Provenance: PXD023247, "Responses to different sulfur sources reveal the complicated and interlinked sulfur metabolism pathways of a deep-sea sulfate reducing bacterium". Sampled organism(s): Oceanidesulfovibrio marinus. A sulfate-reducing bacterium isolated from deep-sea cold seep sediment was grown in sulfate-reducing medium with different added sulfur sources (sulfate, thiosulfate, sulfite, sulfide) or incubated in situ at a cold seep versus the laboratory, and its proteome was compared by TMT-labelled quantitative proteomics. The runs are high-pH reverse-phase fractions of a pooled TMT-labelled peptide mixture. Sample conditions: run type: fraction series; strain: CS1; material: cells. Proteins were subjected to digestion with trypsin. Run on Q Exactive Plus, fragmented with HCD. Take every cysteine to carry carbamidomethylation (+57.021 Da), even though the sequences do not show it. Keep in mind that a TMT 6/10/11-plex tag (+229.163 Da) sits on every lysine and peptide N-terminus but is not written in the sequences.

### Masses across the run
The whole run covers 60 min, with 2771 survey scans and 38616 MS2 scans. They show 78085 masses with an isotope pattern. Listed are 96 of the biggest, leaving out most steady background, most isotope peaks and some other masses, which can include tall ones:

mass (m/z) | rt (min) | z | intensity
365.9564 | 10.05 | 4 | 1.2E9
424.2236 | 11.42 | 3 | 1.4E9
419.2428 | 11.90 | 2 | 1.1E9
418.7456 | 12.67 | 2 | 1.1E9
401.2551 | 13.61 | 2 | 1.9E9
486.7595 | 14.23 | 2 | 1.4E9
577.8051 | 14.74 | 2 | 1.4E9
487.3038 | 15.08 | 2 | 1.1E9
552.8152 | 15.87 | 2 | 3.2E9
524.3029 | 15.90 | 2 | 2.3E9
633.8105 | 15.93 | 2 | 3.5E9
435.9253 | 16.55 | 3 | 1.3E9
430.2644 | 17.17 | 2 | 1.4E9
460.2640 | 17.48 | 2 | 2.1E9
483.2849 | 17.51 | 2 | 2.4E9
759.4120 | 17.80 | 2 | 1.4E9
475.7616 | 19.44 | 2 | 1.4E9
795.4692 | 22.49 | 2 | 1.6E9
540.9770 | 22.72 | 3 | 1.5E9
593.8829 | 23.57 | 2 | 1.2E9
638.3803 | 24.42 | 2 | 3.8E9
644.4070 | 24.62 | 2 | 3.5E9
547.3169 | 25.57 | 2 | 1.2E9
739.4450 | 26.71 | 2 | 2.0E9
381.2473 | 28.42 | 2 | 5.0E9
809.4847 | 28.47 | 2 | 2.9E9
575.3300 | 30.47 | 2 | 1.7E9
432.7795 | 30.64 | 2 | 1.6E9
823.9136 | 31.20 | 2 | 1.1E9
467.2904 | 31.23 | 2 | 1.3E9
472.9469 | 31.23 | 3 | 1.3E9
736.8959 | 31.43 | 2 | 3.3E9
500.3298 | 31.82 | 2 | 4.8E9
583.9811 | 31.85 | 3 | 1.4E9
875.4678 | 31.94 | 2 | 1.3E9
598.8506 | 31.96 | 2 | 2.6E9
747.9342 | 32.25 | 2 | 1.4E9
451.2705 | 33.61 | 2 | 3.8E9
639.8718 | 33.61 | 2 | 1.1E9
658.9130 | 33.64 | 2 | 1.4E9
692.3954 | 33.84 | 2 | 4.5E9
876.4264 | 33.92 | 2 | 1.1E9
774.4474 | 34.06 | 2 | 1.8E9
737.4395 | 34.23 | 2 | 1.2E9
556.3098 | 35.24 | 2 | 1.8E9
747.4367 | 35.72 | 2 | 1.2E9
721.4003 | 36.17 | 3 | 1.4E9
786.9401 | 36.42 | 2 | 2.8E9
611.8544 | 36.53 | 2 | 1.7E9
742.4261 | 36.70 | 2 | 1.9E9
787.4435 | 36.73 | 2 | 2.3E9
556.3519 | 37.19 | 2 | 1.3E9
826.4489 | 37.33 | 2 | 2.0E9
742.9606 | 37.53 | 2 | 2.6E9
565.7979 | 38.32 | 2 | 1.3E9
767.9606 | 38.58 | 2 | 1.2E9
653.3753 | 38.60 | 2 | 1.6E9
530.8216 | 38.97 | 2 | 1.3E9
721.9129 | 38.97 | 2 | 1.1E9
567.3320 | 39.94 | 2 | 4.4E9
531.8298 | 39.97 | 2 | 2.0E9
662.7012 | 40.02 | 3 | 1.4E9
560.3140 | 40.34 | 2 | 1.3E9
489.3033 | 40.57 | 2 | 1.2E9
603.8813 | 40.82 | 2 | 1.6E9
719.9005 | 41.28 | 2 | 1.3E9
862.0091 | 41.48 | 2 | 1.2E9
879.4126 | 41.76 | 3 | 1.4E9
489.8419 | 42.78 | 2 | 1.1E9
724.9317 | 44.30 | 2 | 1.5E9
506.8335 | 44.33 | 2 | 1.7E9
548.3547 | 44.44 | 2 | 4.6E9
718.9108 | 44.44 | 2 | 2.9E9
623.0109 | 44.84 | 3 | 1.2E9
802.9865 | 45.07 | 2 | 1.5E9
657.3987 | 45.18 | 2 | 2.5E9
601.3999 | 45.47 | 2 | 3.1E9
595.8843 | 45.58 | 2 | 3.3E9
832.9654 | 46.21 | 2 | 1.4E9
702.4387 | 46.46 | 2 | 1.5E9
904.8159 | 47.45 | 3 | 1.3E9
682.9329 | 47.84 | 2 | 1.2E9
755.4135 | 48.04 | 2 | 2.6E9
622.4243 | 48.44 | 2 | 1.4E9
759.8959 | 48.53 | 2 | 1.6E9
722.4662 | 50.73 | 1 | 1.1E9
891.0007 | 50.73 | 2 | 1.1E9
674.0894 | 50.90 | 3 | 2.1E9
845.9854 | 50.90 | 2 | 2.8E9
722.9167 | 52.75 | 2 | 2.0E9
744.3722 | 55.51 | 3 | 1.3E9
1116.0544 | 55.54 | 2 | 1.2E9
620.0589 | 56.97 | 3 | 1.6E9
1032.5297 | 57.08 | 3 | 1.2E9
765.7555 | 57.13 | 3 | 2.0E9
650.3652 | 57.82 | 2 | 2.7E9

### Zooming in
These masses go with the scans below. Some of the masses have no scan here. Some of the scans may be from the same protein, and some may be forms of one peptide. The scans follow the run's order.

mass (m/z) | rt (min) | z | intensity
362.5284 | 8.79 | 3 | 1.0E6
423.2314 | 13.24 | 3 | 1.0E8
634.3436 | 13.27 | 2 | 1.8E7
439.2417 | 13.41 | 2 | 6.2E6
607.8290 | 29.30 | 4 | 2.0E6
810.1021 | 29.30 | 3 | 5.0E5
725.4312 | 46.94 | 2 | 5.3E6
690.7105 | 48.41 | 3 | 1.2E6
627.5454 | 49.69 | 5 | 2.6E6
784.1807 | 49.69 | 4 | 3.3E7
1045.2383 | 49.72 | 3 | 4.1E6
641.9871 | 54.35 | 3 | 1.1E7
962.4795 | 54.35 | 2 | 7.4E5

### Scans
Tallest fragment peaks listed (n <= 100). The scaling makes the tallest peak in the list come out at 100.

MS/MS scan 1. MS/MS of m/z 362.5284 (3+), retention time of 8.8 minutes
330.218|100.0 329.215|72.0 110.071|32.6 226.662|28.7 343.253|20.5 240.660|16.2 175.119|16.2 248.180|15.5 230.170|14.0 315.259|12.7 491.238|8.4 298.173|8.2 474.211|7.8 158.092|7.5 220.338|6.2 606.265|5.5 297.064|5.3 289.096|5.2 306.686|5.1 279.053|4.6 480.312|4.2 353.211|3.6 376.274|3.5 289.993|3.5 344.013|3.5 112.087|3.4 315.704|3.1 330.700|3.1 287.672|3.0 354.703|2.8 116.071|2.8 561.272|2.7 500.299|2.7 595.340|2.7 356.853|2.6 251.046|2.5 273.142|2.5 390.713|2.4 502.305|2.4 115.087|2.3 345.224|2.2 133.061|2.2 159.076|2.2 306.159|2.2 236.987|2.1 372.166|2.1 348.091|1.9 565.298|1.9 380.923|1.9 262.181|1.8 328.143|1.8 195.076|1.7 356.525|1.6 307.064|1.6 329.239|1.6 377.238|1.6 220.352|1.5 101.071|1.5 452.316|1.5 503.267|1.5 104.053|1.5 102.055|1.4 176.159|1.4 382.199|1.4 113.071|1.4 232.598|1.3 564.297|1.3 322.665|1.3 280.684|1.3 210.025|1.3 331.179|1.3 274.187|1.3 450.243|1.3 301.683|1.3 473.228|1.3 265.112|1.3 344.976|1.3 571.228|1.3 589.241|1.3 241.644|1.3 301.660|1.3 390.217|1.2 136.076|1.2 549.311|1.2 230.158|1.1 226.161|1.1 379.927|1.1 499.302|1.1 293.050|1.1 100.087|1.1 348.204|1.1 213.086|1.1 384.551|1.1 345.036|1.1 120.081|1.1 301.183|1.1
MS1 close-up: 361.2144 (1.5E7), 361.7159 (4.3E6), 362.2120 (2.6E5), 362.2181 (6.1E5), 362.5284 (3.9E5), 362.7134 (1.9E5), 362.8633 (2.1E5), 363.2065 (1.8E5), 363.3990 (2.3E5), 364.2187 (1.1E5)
Peptide candidates:
1. LHDQGMR [0.95]
Source protein: Glycosyltransferase family 2 protein (E8L03_01825, A0ABX6NAX5)
Peak labels: imm(H) 110.071, b(1) 343.253, b(2) 2+ 240.660, y(1) 175.119, cleaved tag 230.170, a(1) 315.259, y(4) 491.238, b(3) 2+ 298.173, y(4)-NH3 474.211, y(1)-NH3 158.092, y(5) 606.265, b(2) 480.312, imm(R-NH3) 112.087, b(3) 595.340, p-NH3 3+ 356.853, b(5) 2+ 390.713, y(2) 306.159, y(6) 2+ 372.166, p-H2O 3+ 356.525, imm(Q) 101.071, a(2) 452.316, imm(M) 104.053, b(5)-NH3 2+ 382.199, y(4)-H2O 473.228, y(5)-NH3 589.241

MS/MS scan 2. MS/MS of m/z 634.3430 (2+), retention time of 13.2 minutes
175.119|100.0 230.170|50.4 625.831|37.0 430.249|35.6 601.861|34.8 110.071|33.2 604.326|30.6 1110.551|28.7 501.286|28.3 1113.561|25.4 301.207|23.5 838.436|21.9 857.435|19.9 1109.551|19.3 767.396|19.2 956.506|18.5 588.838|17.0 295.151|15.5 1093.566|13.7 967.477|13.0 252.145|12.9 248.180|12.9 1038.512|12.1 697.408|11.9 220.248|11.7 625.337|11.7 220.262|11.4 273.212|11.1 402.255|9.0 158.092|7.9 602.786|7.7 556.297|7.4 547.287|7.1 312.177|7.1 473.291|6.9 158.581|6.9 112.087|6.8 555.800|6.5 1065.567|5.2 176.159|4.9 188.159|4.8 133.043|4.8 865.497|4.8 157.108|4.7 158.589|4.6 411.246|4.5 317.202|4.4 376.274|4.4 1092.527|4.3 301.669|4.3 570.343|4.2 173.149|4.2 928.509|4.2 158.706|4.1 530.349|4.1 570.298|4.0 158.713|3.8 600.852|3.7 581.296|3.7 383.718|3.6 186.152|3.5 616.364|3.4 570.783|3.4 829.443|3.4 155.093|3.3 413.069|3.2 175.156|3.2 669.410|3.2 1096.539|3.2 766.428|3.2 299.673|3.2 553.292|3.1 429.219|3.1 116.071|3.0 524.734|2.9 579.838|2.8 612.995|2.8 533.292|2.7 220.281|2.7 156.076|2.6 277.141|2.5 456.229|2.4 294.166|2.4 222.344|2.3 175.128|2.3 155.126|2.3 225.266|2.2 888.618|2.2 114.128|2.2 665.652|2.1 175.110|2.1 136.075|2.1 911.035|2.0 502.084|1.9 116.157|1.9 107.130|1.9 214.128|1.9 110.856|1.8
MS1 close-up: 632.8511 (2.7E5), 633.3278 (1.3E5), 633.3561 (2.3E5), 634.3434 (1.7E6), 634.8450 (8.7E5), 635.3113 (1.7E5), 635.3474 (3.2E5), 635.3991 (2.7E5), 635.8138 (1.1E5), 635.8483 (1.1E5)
Peptide candidates:
1. AEAPVCVHR [0.99]
Source protein: Nitrilase (E8L03_09590, A0ABX6NGA2)
Peak labels: y(1) 175.119, cleaved tag 230.170, p-NH3 2+ 625.831, b(2) 430.249, imm(H) 110.071, b(3) 501.286, b(1) 301.207, y(7) 838.436, b(6) 857.435, y(6) 767.396, b(7) 956.506, y(2)-NH3 295.151, b(8) 1093.566, y(8) 967.477, b(5) 697.408, p-H2O 2+ 625.337, a(1) 273.212, a(2) 402.255, y(1)-NH3 158.092, b(8) 2+ 547.287, y(2) 312.177, a(3) 473.291, imm(R-NH3) 112.087, a(8) 1065.567, imm(C(cam)) 133.043, y(1)-H2O 157.108, y(3) 411.246, a(7) 928.509, a(6) 829.443, a(5) 669.410, internal-PVCV 456.229, y(2)-H2O 294.166

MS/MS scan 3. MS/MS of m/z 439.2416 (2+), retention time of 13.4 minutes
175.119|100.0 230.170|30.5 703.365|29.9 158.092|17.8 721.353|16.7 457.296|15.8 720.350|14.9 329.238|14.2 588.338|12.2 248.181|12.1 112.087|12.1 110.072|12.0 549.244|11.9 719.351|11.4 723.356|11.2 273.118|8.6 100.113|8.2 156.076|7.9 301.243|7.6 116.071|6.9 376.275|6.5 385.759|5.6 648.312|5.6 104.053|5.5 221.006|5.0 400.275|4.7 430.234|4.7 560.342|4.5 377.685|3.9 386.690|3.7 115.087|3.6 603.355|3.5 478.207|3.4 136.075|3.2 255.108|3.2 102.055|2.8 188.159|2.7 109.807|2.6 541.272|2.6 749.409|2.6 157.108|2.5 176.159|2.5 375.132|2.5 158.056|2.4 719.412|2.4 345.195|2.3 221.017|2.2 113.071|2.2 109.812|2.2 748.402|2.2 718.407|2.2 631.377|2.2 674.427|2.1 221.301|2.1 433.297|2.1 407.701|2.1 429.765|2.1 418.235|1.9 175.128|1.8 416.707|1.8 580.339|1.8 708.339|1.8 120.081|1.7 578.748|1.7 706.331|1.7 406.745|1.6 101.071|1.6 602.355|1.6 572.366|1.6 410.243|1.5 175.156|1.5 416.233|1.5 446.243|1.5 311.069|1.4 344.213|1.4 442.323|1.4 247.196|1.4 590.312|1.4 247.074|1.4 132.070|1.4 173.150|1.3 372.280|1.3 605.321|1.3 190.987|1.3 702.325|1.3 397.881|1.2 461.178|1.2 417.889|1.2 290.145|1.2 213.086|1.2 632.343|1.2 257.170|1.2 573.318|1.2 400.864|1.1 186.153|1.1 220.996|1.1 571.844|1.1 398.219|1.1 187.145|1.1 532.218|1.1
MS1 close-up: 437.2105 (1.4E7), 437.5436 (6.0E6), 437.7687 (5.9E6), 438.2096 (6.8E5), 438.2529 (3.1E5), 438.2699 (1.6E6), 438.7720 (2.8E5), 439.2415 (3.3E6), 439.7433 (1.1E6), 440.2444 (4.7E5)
Peptide candidates: no confident match

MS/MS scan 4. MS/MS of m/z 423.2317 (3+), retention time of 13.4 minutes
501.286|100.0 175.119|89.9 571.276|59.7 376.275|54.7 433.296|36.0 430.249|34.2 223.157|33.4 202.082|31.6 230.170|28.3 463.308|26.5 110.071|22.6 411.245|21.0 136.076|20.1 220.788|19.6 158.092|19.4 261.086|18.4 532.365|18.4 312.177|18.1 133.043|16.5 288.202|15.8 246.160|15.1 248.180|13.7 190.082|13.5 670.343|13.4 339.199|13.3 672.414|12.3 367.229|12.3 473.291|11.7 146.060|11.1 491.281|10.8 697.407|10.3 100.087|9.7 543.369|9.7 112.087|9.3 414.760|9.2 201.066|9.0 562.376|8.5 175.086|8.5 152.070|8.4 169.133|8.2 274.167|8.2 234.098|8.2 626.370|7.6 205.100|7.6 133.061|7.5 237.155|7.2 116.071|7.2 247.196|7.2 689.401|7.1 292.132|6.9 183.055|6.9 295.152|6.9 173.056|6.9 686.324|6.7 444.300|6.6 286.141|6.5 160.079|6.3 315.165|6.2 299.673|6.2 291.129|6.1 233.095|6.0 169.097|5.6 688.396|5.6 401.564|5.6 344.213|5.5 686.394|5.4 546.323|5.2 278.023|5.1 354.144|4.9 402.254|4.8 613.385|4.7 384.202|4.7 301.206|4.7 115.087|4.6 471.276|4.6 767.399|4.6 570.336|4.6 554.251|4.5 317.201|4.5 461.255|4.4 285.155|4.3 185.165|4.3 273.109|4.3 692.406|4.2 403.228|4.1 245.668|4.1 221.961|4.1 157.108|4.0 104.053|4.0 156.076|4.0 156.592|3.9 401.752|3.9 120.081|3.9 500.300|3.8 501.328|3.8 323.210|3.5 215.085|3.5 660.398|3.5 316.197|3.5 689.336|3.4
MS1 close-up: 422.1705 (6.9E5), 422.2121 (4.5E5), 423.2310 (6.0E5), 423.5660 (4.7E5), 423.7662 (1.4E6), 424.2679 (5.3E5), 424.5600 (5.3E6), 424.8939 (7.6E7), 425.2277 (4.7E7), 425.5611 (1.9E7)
Same neutral mass as scan 2, at another charge and at about the same time. Recurring here: scan 2's b(1), b(2), b(3), b(5), y(1), y(2), y(3) and y(6).
Peptide candidates:
1. AEAPVCVHR [0.99]
Source protein: Nitrilase (E8L03_09590, A0ABX6NGA2)
Peak labels: b(3) 501.286, y(1) 175.119, y(4) 571.276, b(2) 430.249, cleaved tag 230.170, imm(H) 110.071, y(3) 411.245, y(1)-NH3 158.092, y(2) 312.177, imm(C(cam)) 133.043, y(5) 670.343, a(3) 473.291, b(5) 697.407, imm(R-NH3) 112.087, y(2)-NH3 295.152, y(4) 2+ 286.141, a(2) 402.254, y(6) 2+ 384.202, b(1) 301.206, y(6) 767.399, y(4)-NH3 554.251, y(1)-H2O 157.108, y(2) 2+ 156.592

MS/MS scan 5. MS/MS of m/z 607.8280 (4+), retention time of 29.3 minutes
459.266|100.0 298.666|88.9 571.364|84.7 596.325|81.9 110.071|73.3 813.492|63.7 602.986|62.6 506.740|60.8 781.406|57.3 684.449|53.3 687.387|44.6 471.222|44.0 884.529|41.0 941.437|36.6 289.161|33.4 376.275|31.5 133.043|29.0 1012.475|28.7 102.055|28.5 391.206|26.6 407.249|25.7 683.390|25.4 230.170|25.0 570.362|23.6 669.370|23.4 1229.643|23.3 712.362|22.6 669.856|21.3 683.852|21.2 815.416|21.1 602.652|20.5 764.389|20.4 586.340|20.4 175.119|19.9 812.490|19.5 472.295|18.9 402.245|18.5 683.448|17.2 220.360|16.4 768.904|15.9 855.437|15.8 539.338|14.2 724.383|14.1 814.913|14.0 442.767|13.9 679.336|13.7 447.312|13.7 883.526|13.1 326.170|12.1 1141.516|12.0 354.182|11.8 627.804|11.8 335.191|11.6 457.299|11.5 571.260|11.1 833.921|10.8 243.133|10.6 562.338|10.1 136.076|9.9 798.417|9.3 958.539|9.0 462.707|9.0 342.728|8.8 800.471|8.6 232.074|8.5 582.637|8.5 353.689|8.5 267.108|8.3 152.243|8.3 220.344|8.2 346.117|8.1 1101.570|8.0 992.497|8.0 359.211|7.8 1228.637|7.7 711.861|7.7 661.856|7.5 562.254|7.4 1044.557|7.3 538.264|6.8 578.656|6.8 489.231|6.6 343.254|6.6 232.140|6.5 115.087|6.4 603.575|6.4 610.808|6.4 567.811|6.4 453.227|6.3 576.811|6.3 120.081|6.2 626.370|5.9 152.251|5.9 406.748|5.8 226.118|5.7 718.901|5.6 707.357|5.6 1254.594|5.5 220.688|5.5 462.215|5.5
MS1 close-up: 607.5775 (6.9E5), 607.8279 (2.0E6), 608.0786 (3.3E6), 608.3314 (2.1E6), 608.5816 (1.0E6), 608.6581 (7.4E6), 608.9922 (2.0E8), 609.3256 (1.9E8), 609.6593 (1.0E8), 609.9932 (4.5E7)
Peptide candidates:
1. INETITGIHEVHGN[Deamidated]GSYK [0.99]
Source protein: ABC transporter ATP-binding protein (DQK91_04925, A0A6P1ZK92)
Peak labels: b(9)-NH3 2+ 596.325, imm(H) 110.071, b(4) 687.387, y(1) 376.275, imm(E) 102.055, y(4) 683.390, cleaved tag 230.170, b(10) 2+ 669.370, y(13) 2+ iso1 815.416, y(12) 2+ 764.389, b(3) 586.340, y(6) 855.437, y(2) 539.338, y(13) 2+ 814.913, y(10) 2+ 679.336, b(2) 457.299, imm(Y) 136.076, y(5) 798.417, b(7) 958.539, b(5) 800.471, b(14) 3+ 582.637, y(7) 992.497, b(1) 343.254, p-NH3 4+ 603.575, y(9) 2+ 610.808, y(10) 3+ 453.227, y(3) 626.370, b(11) 2+ 718.901

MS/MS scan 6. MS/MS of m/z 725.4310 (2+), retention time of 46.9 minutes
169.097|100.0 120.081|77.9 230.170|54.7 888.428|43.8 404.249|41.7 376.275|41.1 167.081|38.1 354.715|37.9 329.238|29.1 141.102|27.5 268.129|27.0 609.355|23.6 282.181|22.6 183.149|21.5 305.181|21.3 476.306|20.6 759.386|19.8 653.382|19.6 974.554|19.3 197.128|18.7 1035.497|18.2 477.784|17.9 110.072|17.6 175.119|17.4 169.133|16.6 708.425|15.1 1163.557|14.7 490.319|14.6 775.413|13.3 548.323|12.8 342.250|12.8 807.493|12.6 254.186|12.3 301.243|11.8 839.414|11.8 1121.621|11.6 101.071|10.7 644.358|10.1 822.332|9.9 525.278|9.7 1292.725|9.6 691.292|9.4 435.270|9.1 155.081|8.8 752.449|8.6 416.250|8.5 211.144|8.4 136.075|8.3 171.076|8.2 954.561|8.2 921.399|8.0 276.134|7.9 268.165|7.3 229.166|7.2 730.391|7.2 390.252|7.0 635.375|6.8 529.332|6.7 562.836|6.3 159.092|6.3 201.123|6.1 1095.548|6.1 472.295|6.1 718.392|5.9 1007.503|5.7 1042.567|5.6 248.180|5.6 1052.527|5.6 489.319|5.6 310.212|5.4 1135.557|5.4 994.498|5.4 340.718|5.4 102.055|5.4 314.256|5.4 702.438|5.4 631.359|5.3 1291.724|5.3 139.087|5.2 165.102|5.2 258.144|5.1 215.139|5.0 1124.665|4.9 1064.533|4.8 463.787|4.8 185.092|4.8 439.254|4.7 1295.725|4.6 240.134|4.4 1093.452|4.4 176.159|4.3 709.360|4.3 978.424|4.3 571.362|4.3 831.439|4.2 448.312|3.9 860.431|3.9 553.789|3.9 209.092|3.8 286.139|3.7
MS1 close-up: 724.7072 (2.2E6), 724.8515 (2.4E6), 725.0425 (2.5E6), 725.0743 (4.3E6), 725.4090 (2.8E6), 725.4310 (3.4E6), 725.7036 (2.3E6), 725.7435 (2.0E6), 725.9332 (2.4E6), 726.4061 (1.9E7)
Peptide candidates:
1. VFPLEMQK [0.98]
Source protein: ABC transporter ATP-binding protein (DQK91_04925, A0A6P1ZK92)
Peak labels: imm(F) 120.081, cleaved tag 230.170, y(1) 376.275, b(1) 329.238, b(2) 476.306, y(6) 974.554, a(1) 301.243, y(7) 1121.621, imm(Q) 101.071, y(3) 635.375, imm(E) 102.055, y(5) 2+ 439.254, a(2) 448.312

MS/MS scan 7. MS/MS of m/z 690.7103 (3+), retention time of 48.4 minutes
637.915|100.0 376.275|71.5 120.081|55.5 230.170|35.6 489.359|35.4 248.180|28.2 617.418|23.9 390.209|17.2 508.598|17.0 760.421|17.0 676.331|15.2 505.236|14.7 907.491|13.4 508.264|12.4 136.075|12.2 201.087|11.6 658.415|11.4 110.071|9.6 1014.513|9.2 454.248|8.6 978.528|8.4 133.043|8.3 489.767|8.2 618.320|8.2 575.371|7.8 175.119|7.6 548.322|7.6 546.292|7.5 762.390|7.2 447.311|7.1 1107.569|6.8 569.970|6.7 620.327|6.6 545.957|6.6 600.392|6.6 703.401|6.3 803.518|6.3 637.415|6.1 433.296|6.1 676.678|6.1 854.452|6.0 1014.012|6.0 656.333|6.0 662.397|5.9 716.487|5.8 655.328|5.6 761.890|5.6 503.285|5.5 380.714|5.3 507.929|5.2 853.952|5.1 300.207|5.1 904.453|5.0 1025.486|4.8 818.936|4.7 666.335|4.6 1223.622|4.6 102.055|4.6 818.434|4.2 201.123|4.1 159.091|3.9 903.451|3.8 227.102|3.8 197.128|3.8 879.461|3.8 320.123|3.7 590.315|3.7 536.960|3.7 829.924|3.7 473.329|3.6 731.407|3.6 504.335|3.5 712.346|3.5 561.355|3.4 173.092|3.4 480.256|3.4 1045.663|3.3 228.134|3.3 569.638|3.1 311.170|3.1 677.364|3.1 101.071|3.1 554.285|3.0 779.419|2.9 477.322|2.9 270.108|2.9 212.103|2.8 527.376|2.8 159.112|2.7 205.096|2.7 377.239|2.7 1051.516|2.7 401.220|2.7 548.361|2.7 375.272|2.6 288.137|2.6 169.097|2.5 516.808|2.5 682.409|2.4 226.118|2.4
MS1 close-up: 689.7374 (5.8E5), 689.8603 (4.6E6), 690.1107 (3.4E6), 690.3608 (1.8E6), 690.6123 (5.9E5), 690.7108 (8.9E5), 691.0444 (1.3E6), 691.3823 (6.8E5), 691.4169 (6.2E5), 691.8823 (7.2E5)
Peptide candidates:
1. CISLGFAECSVQIK [0.99]
Source protein: Universal stress protein (DQK91_04860, A0A6P1ZK66)
Peak labels: y(1) 376.275, imm(F) 120.081, cleaved tag 230.170, y(2) 489.359, y(3) 617.418, b(5) 760.421, b(6) 907.491, b(7) 978.528, imm(C(cam)) 133.043, b(8) 1107.569, y(3)-NH3 600.392, b(4) 703.401, y(5) 803.518, y(4) 716.487, b(2) 503.285, imm(E) 102.055, b(3) 590.315, imm(Q) 101.071

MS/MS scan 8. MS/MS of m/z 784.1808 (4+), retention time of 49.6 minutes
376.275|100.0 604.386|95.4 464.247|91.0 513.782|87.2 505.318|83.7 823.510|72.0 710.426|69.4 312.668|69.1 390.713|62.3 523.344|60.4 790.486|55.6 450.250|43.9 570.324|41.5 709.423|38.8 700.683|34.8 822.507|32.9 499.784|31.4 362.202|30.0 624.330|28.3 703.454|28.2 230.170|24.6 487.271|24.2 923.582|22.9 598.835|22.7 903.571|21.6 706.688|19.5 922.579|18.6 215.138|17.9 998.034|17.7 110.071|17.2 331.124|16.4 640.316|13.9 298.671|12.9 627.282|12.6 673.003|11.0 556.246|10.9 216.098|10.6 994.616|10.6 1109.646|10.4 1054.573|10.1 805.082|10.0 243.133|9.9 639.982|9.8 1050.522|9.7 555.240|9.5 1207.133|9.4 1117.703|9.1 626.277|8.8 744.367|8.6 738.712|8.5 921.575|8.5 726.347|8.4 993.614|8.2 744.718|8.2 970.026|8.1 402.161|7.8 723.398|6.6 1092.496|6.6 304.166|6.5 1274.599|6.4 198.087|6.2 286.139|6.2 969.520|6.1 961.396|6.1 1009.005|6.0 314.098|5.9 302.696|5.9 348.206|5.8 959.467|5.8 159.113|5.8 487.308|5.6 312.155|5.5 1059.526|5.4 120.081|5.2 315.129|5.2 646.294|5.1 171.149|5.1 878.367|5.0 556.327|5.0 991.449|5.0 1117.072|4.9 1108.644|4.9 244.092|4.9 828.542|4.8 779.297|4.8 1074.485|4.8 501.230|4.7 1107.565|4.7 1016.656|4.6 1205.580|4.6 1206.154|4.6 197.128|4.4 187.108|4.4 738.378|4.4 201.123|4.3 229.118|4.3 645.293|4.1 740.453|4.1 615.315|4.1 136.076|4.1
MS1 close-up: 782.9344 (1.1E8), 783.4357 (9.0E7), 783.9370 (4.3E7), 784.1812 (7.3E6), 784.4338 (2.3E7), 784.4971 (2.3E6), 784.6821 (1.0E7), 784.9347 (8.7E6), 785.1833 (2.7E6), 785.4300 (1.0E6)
Peptide candidates:
1. AADHVGFVLGPEQDHDVTLLSVVEK [0.99]
Source protein: Universal stress protein (DQK91_04860, A0A6P1ZK66)
Peak labels: y(1) 376.275, y(3) 604.386, b(7) 2+ 464.247, b(8) 2+ 513.782, y(2) 505.318, b(4) 2+ 312.668, b(6) 2+ 390.713, y(5) 790.486, b(9) 2+ 570.324, b(5) 2+ 362.202, b(4) 624.330, y(4) 703.454, cleaved tag 230.170, b(3) 487.271, b(10) 2+ 598.835, y(6) 903.571, b(18) 3+ 706.688, internal-TL 215.138, y(16) 2+ 998.034, imm(H) 110.071, b(16) 3+ iso1 640.316, b(17) 3+ 673.003, internal-QD-CO 216.098, y(17) 2+ 1054.573, b(16) 3+ 639.982, b(18)-H2O 2+ 1050.522, y(8) 1117.703, y(15) 2+ iso1 970.026, b(5) 723.398, internal-VGF 304.166, y(15) 2+ 969.520, b(17) 2+ 1009.005, y(3) 2+ 302.696, b(16) 2+ 959.467, internal-SV-CO 159.113, y(2)-H2O 487.308, b(18) 2+ 1059.526, imm(F) 120.081, internal-QD 244.092, y(7) 1016.656, y(20) 2+ 1206.154, internal-TL-H2O 197.128, internal-SV 187.108, internal-VT 201.123, internal-VE 229.118

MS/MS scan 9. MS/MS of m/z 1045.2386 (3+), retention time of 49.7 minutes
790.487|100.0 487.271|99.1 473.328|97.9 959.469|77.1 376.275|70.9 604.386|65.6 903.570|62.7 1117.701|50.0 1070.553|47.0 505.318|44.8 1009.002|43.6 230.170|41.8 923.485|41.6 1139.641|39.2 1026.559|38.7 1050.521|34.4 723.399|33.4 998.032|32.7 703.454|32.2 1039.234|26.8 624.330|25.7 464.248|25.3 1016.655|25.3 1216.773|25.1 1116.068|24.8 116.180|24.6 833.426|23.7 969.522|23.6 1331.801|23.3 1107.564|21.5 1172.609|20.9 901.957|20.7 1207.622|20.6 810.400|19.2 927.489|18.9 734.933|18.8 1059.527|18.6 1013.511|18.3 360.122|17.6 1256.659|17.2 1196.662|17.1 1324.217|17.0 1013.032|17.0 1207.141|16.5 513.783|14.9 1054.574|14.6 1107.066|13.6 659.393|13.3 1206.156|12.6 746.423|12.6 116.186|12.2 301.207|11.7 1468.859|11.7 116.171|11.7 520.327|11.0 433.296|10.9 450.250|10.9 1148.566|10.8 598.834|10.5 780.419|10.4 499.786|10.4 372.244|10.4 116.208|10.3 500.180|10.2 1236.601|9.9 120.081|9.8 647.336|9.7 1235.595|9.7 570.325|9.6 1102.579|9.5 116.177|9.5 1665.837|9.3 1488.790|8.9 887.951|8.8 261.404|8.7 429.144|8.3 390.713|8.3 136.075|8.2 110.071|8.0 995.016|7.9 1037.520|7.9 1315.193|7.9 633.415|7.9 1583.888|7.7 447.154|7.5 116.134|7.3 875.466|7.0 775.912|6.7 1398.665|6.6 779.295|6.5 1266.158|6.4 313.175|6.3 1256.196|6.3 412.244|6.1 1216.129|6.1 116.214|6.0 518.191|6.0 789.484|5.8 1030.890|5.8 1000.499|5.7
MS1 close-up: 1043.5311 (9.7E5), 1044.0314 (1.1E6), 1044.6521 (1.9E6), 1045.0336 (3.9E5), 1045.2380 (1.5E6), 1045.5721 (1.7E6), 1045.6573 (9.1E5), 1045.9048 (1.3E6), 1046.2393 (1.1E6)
Same neutral mass as scan 8, in a different charge state and at about the same time. Recurring here: that scan's y(5), y(6), y(7), y(8), y(15) 2+, y(16) 2+, y(17) 2+ and y(20) 2+.
Peptide candidates:
1. AADHVGFVLGPEQDHDVTLLSVVEK [0.99]
Source protein: Universal stress protein (DQK91_04860, A0A6P1ZK66)
Peak labels: y(5) 790.487, b(3) 487.271, b(16) 2+ 959.469, y(1) 376.275, y(3) 604.386, y(6) 903.570, y(8) 1117.701, y(2) 505.318, b(17) 2+ 1009.002, cleaved tag 230.170, b(9) 1139.641, b(8) 1026.559, b(18)-H2O 2+ 1050.521, b(5) 723.399, y(16) 2+ 998.032, y(4) 703.454, p-H2O 3+ 1039.234, b(4) 624.330, b(7) 2+ 464.248, y(7) 1016.655, y(9) 1216.773, b(19) 2+ 1116.068, b(14) 2+ 833.426, y(15) 2+ 969.522, y(10) 1331.801, b(19)-NH3 2+ 1107.564, b(20) 2+ 1172.609, b(15) 2+ 901.957, b(21)-NH3 2+ 1207.622, b(7) 927.489, y(11) 2+ 734.933, b(18) 2+ 1059.527, b(22)-H2O 2+ 1256.659, b(10) 1196.662, y(22) 2+ 1324.217, b(8) 2+ 513.783, y(17) 2+ 1054.574, b(19)-H2O 2+ 1107.066, y(20) 2+ 1206.156, b(1) 301.207, y(11) 1468.859, b(10) 2+ 598.834, b(6) 780.419, b(2) 372.244, imm(F) 120.081, b(9) 2+ 570.325, b(14) 1665.837, b(6) 2+ 390.713, imm(H) 110.071, b(23) 2+ 1315.193, y(12) 1583.888, b(13) 2+ 775.912, b(21) 2+ 1216.129

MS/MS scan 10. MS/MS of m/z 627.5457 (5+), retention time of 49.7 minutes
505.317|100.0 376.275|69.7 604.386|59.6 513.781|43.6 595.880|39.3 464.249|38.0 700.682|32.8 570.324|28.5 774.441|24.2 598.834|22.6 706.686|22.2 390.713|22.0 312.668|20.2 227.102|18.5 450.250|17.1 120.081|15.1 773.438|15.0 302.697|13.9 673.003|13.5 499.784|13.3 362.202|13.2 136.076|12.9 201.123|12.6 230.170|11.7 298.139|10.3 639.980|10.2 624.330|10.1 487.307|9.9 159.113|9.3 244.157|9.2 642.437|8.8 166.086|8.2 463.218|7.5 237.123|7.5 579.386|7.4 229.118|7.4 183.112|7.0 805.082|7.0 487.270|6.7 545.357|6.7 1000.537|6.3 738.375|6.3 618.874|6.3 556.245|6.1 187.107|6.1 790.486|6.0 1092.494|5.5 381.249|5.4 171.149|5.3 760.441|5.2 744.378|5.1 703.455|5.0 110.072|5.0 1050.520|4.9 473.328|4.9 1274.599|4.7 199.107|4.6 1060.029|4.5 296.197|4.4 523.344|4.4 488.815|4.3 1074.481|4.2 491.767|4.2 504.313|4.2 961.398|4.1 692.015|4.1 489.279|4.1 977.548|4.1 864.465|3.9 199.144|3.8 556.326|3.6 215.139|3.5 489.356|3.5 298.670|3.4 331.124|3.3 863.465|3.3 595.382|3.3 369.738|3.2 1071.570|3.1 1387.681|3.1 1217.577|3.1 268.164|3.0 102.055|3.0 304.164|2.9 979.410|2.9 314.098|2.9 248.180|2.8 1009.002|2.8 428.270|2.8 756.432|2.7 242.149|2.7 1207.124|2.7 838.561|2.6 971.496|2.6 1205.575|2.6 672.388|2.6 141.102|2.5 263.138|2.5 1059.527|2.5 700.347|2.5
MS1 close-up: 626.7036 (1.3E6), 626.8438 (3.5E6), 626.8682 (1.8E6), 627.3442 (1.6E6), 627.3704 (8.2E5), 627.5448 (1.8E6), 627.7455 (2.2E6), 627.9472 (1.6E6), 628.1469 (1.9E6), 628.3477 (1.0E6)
The same neutral mass as scan 9, at another charge and at about the same time. The peaks in common include that scan's b(10) 2+, b(17) 2+, b(18) 2+, y(1), y(2), y(3), y(4) and y(5).
Peptide candidates:
1. AADHVGFVLGPEQDHDVTLLSVVEK [0.99]
Source protein: Universal stress protein (DQK91_04860, A0A6P1ZK66)
Peak labels: y(2) 505.317, y(1) 376.275, y(3) 604.386, b(8) 2+ 513.781, b(7) 2+ 464.249, b(9) 2+ 570.324, b(10) 2+ 598.834, b(18) 3+ 706.686, b(6) 2+ 390.713, b(4) 2+ 312.668, internal-PE 227.102, imm(F) 120.081, y(3) 2+ 302.697, b(17) 3+ 673.003, b(5) 2+ 362.202, internal-VT 201.123, cleaved tag 230.170, b(16) 3+ 639.980, b(4) 624.330, y(2)-H2O 487.307, internal-SV-CO 159.113, y(2)-H2O 2+ 244.157, internal-VE 229.118, internal-VT-H2O 183.112, b(3) 487.270, internal-SV 187.107, y(5) 790.486, internal-VV-CO 171.149, b(19) 3+ 744.378, y(4) 703.455, imm(H) 110.072, b(18)-H2O 2+ 1050.520, internal-PE-CO 199.107, b(18) 2+ iso1 1060.029, internal-VV 199.144, internal-TL 215.139, internal-LGP 268.164, imm(E) 102.055, internal-VGF 304.164, b(17) 2+ 1009.002, b(21)-H2O 2+ 1207.124, b(18) 2+ 1059.527

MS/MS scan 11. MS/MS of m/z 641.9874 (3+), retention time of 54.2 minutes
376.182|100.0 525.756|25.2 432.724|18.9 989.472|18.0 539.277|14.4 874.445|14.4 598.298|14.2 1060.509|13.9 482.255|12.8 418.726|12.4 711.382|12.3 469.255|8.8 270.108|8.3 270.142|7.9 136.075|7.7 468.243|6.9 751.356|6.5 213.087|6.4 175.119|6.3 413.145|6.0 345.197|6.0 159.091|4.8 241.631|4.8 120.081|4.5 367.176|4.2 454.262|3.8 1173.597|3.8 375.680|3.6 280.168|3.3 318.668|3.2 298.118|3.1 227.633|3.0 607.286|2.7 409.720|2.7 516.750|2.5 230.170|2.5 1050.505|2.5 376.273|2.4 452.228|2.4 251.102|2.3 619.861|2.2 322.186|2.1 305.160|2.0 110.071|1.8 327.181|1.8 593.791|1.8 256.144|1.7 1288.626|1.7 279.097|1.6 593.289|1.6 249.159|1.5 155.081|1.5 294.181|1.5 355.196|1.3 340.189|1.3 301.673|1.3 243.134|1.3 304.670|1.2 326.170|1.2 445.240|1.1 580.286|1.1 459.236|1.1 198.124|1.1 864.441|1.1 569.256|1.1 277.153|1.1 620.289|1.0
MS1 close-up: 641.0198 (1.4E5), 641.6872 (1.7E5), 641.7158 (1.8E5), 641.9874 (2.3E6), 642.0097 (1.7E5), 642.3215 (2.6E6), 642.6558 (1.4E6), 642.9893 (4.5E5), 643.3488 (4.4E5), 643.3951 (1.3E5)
Peptide candidates:
1. DHGPDLADYLEFFR [0.99]
Source protein: ABC transporter ATP-binding protein (DQK91_04925, A0A6P1ZK92)
Peak labels: b(5) 2+ 376.182, b(8) 2+ 525.756, b(6) 2+ 432.724, y(7) 989.472, b(3) 539.277, y(6) 874.445, y(4) 598.298, y(8) 1060.509, b(2) 482.255, y(5) 711.382, y(3) 469.255, internal-GPD 270.108, b(3) 2+ 270.142, imm(Y) 136.075, b(7) 2+ 468.243, b(5) 751.356, internal-PD 213.087, y(1) 175.119, b(1) 345.197, b(2) 2+ 241.631, imm(F) 120.081, b(5)-H2O 2+ 367.176, a(2) 454.262, y(9) 1173.597, b(4) 2+ 318.668, b(9) 2+ 607.286, b(8)-H2O 2+ 516.750, cleaved tag 230.170, b(8) 1050.505, y(3)-NH3 452.228, internal-DY-CO 251.102, y(2) 322.186, y(2)-NH3 305.160, imm(H) 110.071, y(10) 1288.626, internal-DY 279.097, internal-YL-CO 249.159, internal-GP 155.081, internal-LE 243.134, internal-PDL 326.170, y(4)-H2O 580.286, b(7)-H2O 2+ 459.236, b(6) 864.441, internal-YL 277.153

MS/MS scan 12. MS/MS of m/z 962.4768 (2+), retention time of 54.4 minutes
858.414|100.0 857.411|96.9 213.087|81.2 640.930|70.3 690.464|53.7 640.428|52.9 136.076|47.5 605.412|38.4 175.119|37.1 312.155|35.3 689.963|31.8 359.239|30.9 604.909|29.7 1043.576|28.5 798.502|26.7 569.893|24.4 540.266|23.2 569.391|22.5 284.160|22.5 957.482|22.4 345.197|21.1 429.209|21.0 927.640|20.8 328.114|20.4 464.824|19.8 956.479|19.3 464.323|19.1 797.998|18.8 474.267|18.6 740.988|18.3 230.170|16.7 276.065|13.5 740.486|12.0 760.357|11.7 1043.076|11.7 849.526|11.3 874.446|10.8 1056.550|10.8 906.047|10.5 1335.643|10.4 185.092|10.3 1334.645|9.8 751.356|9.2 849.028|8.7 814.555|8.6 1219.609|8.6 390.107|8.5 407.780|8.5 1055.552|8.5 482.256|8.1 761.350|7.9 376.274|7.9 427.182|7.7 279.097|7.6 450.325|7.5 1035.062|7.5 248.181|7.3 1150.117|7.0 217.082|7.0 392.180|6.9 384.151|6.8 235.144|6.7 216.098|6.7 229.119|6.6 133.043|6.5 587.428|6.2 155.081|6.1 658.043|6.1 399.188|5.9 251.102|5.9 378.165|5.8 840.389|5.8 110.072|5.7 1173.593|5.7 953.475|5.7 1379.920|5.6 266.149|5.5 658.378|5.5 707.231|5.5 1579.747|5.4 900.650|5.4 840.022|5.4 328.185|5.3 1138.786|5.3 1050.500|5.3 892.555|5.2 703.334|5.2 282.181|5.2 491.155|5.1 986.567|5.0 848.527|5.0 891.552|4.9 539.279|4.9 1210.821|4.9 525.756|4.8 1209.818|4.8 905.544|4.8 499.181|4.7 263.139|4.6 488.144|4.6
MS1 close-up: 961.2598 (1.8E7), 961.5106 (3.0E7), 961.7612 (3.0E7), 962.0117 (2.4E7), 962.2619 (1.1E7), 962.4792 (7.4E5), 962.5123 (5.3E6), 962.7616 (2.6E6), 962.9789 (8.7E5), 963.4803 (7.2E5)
The same neutral mass as scan 11, in a different charge state and at about the same time. Recurring here: that scan's b(2), b(3), b(5), b(8), b(8) 2+, y(1), y(6) and y(9).
Peptide candidates:
1. DHGPDLADYLEFFR [0.90]
Source protein: ABC transporter ATP-binding protein (DQK91_04925, A0A6P1ZK92)
Peak labels: y(6)-NH3 iso1 858.414, y(6)-NH3 857.411, imm(Y) 136.076, y(1) 175.119, b(1) 345.197, cleaved tag 230.170, y(6) 874.446, b(5) 751.356, b(2) 482.256, imm(H) 110.072, y(9) 1173.593, p-H2O 2+ 953.475, y(13) 1579.747, b(8) 1050.500, b(3) 539.279, b(8) 2+ 525.756
Another precursor seems to contribute: KLNIPIAAVTDTNCDPDVIDYVVPGNDDAIR (4+, m/z 961.26): y(3) 359.239, y(4) 474.267, y(6) 703.334, y(7) 760.357, b(3) 814.555, b(4) 927.640, y(9) 956.479, y(10) 1055.552

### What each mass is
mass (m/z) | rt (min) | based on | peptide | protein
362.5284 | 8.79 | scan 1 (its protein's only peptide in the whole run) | LHDQGMR | Glycosyltransferase family 2 protein (A0ABX6NAX5) (rests on one peptide)
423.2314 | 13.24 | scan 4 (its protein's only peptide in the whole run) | AEAPVCVHR | Nitrilase (A0ABX6NGA2) (rests on one peptide)
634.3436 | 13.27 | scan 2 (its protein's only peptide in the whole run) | AEAPVCVHR | Nitrilase (A0ABX6NGA2) (rests on one peptide)
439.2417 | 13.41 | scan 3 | unassigned | -
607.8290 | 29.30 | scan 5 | INETITGIHEVHGN[Deamidated]GSYK | ABC transporter ATP-binding protein (A0A6P1ZK92)
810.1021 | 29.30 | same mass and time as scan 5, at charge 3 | INETITGIHEVHGN[Deamidated]GSYK | ABC transporter ATP-binding protein (A0A6P1ZK92)
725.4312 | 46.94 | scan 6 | VFPLEMQK | ABC transporter ATP-binding protein (A0A6P1ZK92)
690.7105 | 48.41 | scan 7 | CISLGFAECSVQIK | Universal stress protein (A0A6P1ZK66)
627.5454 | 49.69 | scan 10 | AADHVGFVLGPEQDHDVTLLSVVEK | Universal stress protein (A0A6P1ZK66)
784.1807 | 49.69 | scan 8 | AADHVGFVLGPEQDHDVTLLSVVEK | Universal stress protein (A0A6P1ZK66)
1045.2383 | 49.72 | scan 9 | AADHVGFVLGPEQDHDVTLLSVVEK | Universal stress protein (A0A6P1ZK66)
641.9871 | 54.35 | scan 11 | DHGPDLADYLEFFR | ABC transporter ATP-binding protein (A0A6P1ZK92)
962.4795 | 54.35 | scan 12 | DHGPDLADYLEFFR | ABC transporter ATP-binding protein (A0A6P1ZK92)

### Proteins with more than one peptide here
- Scans 5, 6, 11 and 12: 3 peptides of ABC transporter ATP-binding protein (DQK91_04925, A0A6P1ZK92). These scans cover residues 34-41, 199-216 and 506-519 of its 841 residues.
- Scans 7, 8, 9 and 10: 2 peptides of Universal stress protein (DQK91_04860, A0A6P1ZK66). These scans cover residues 61-74 and 155-179 of its 270 residues.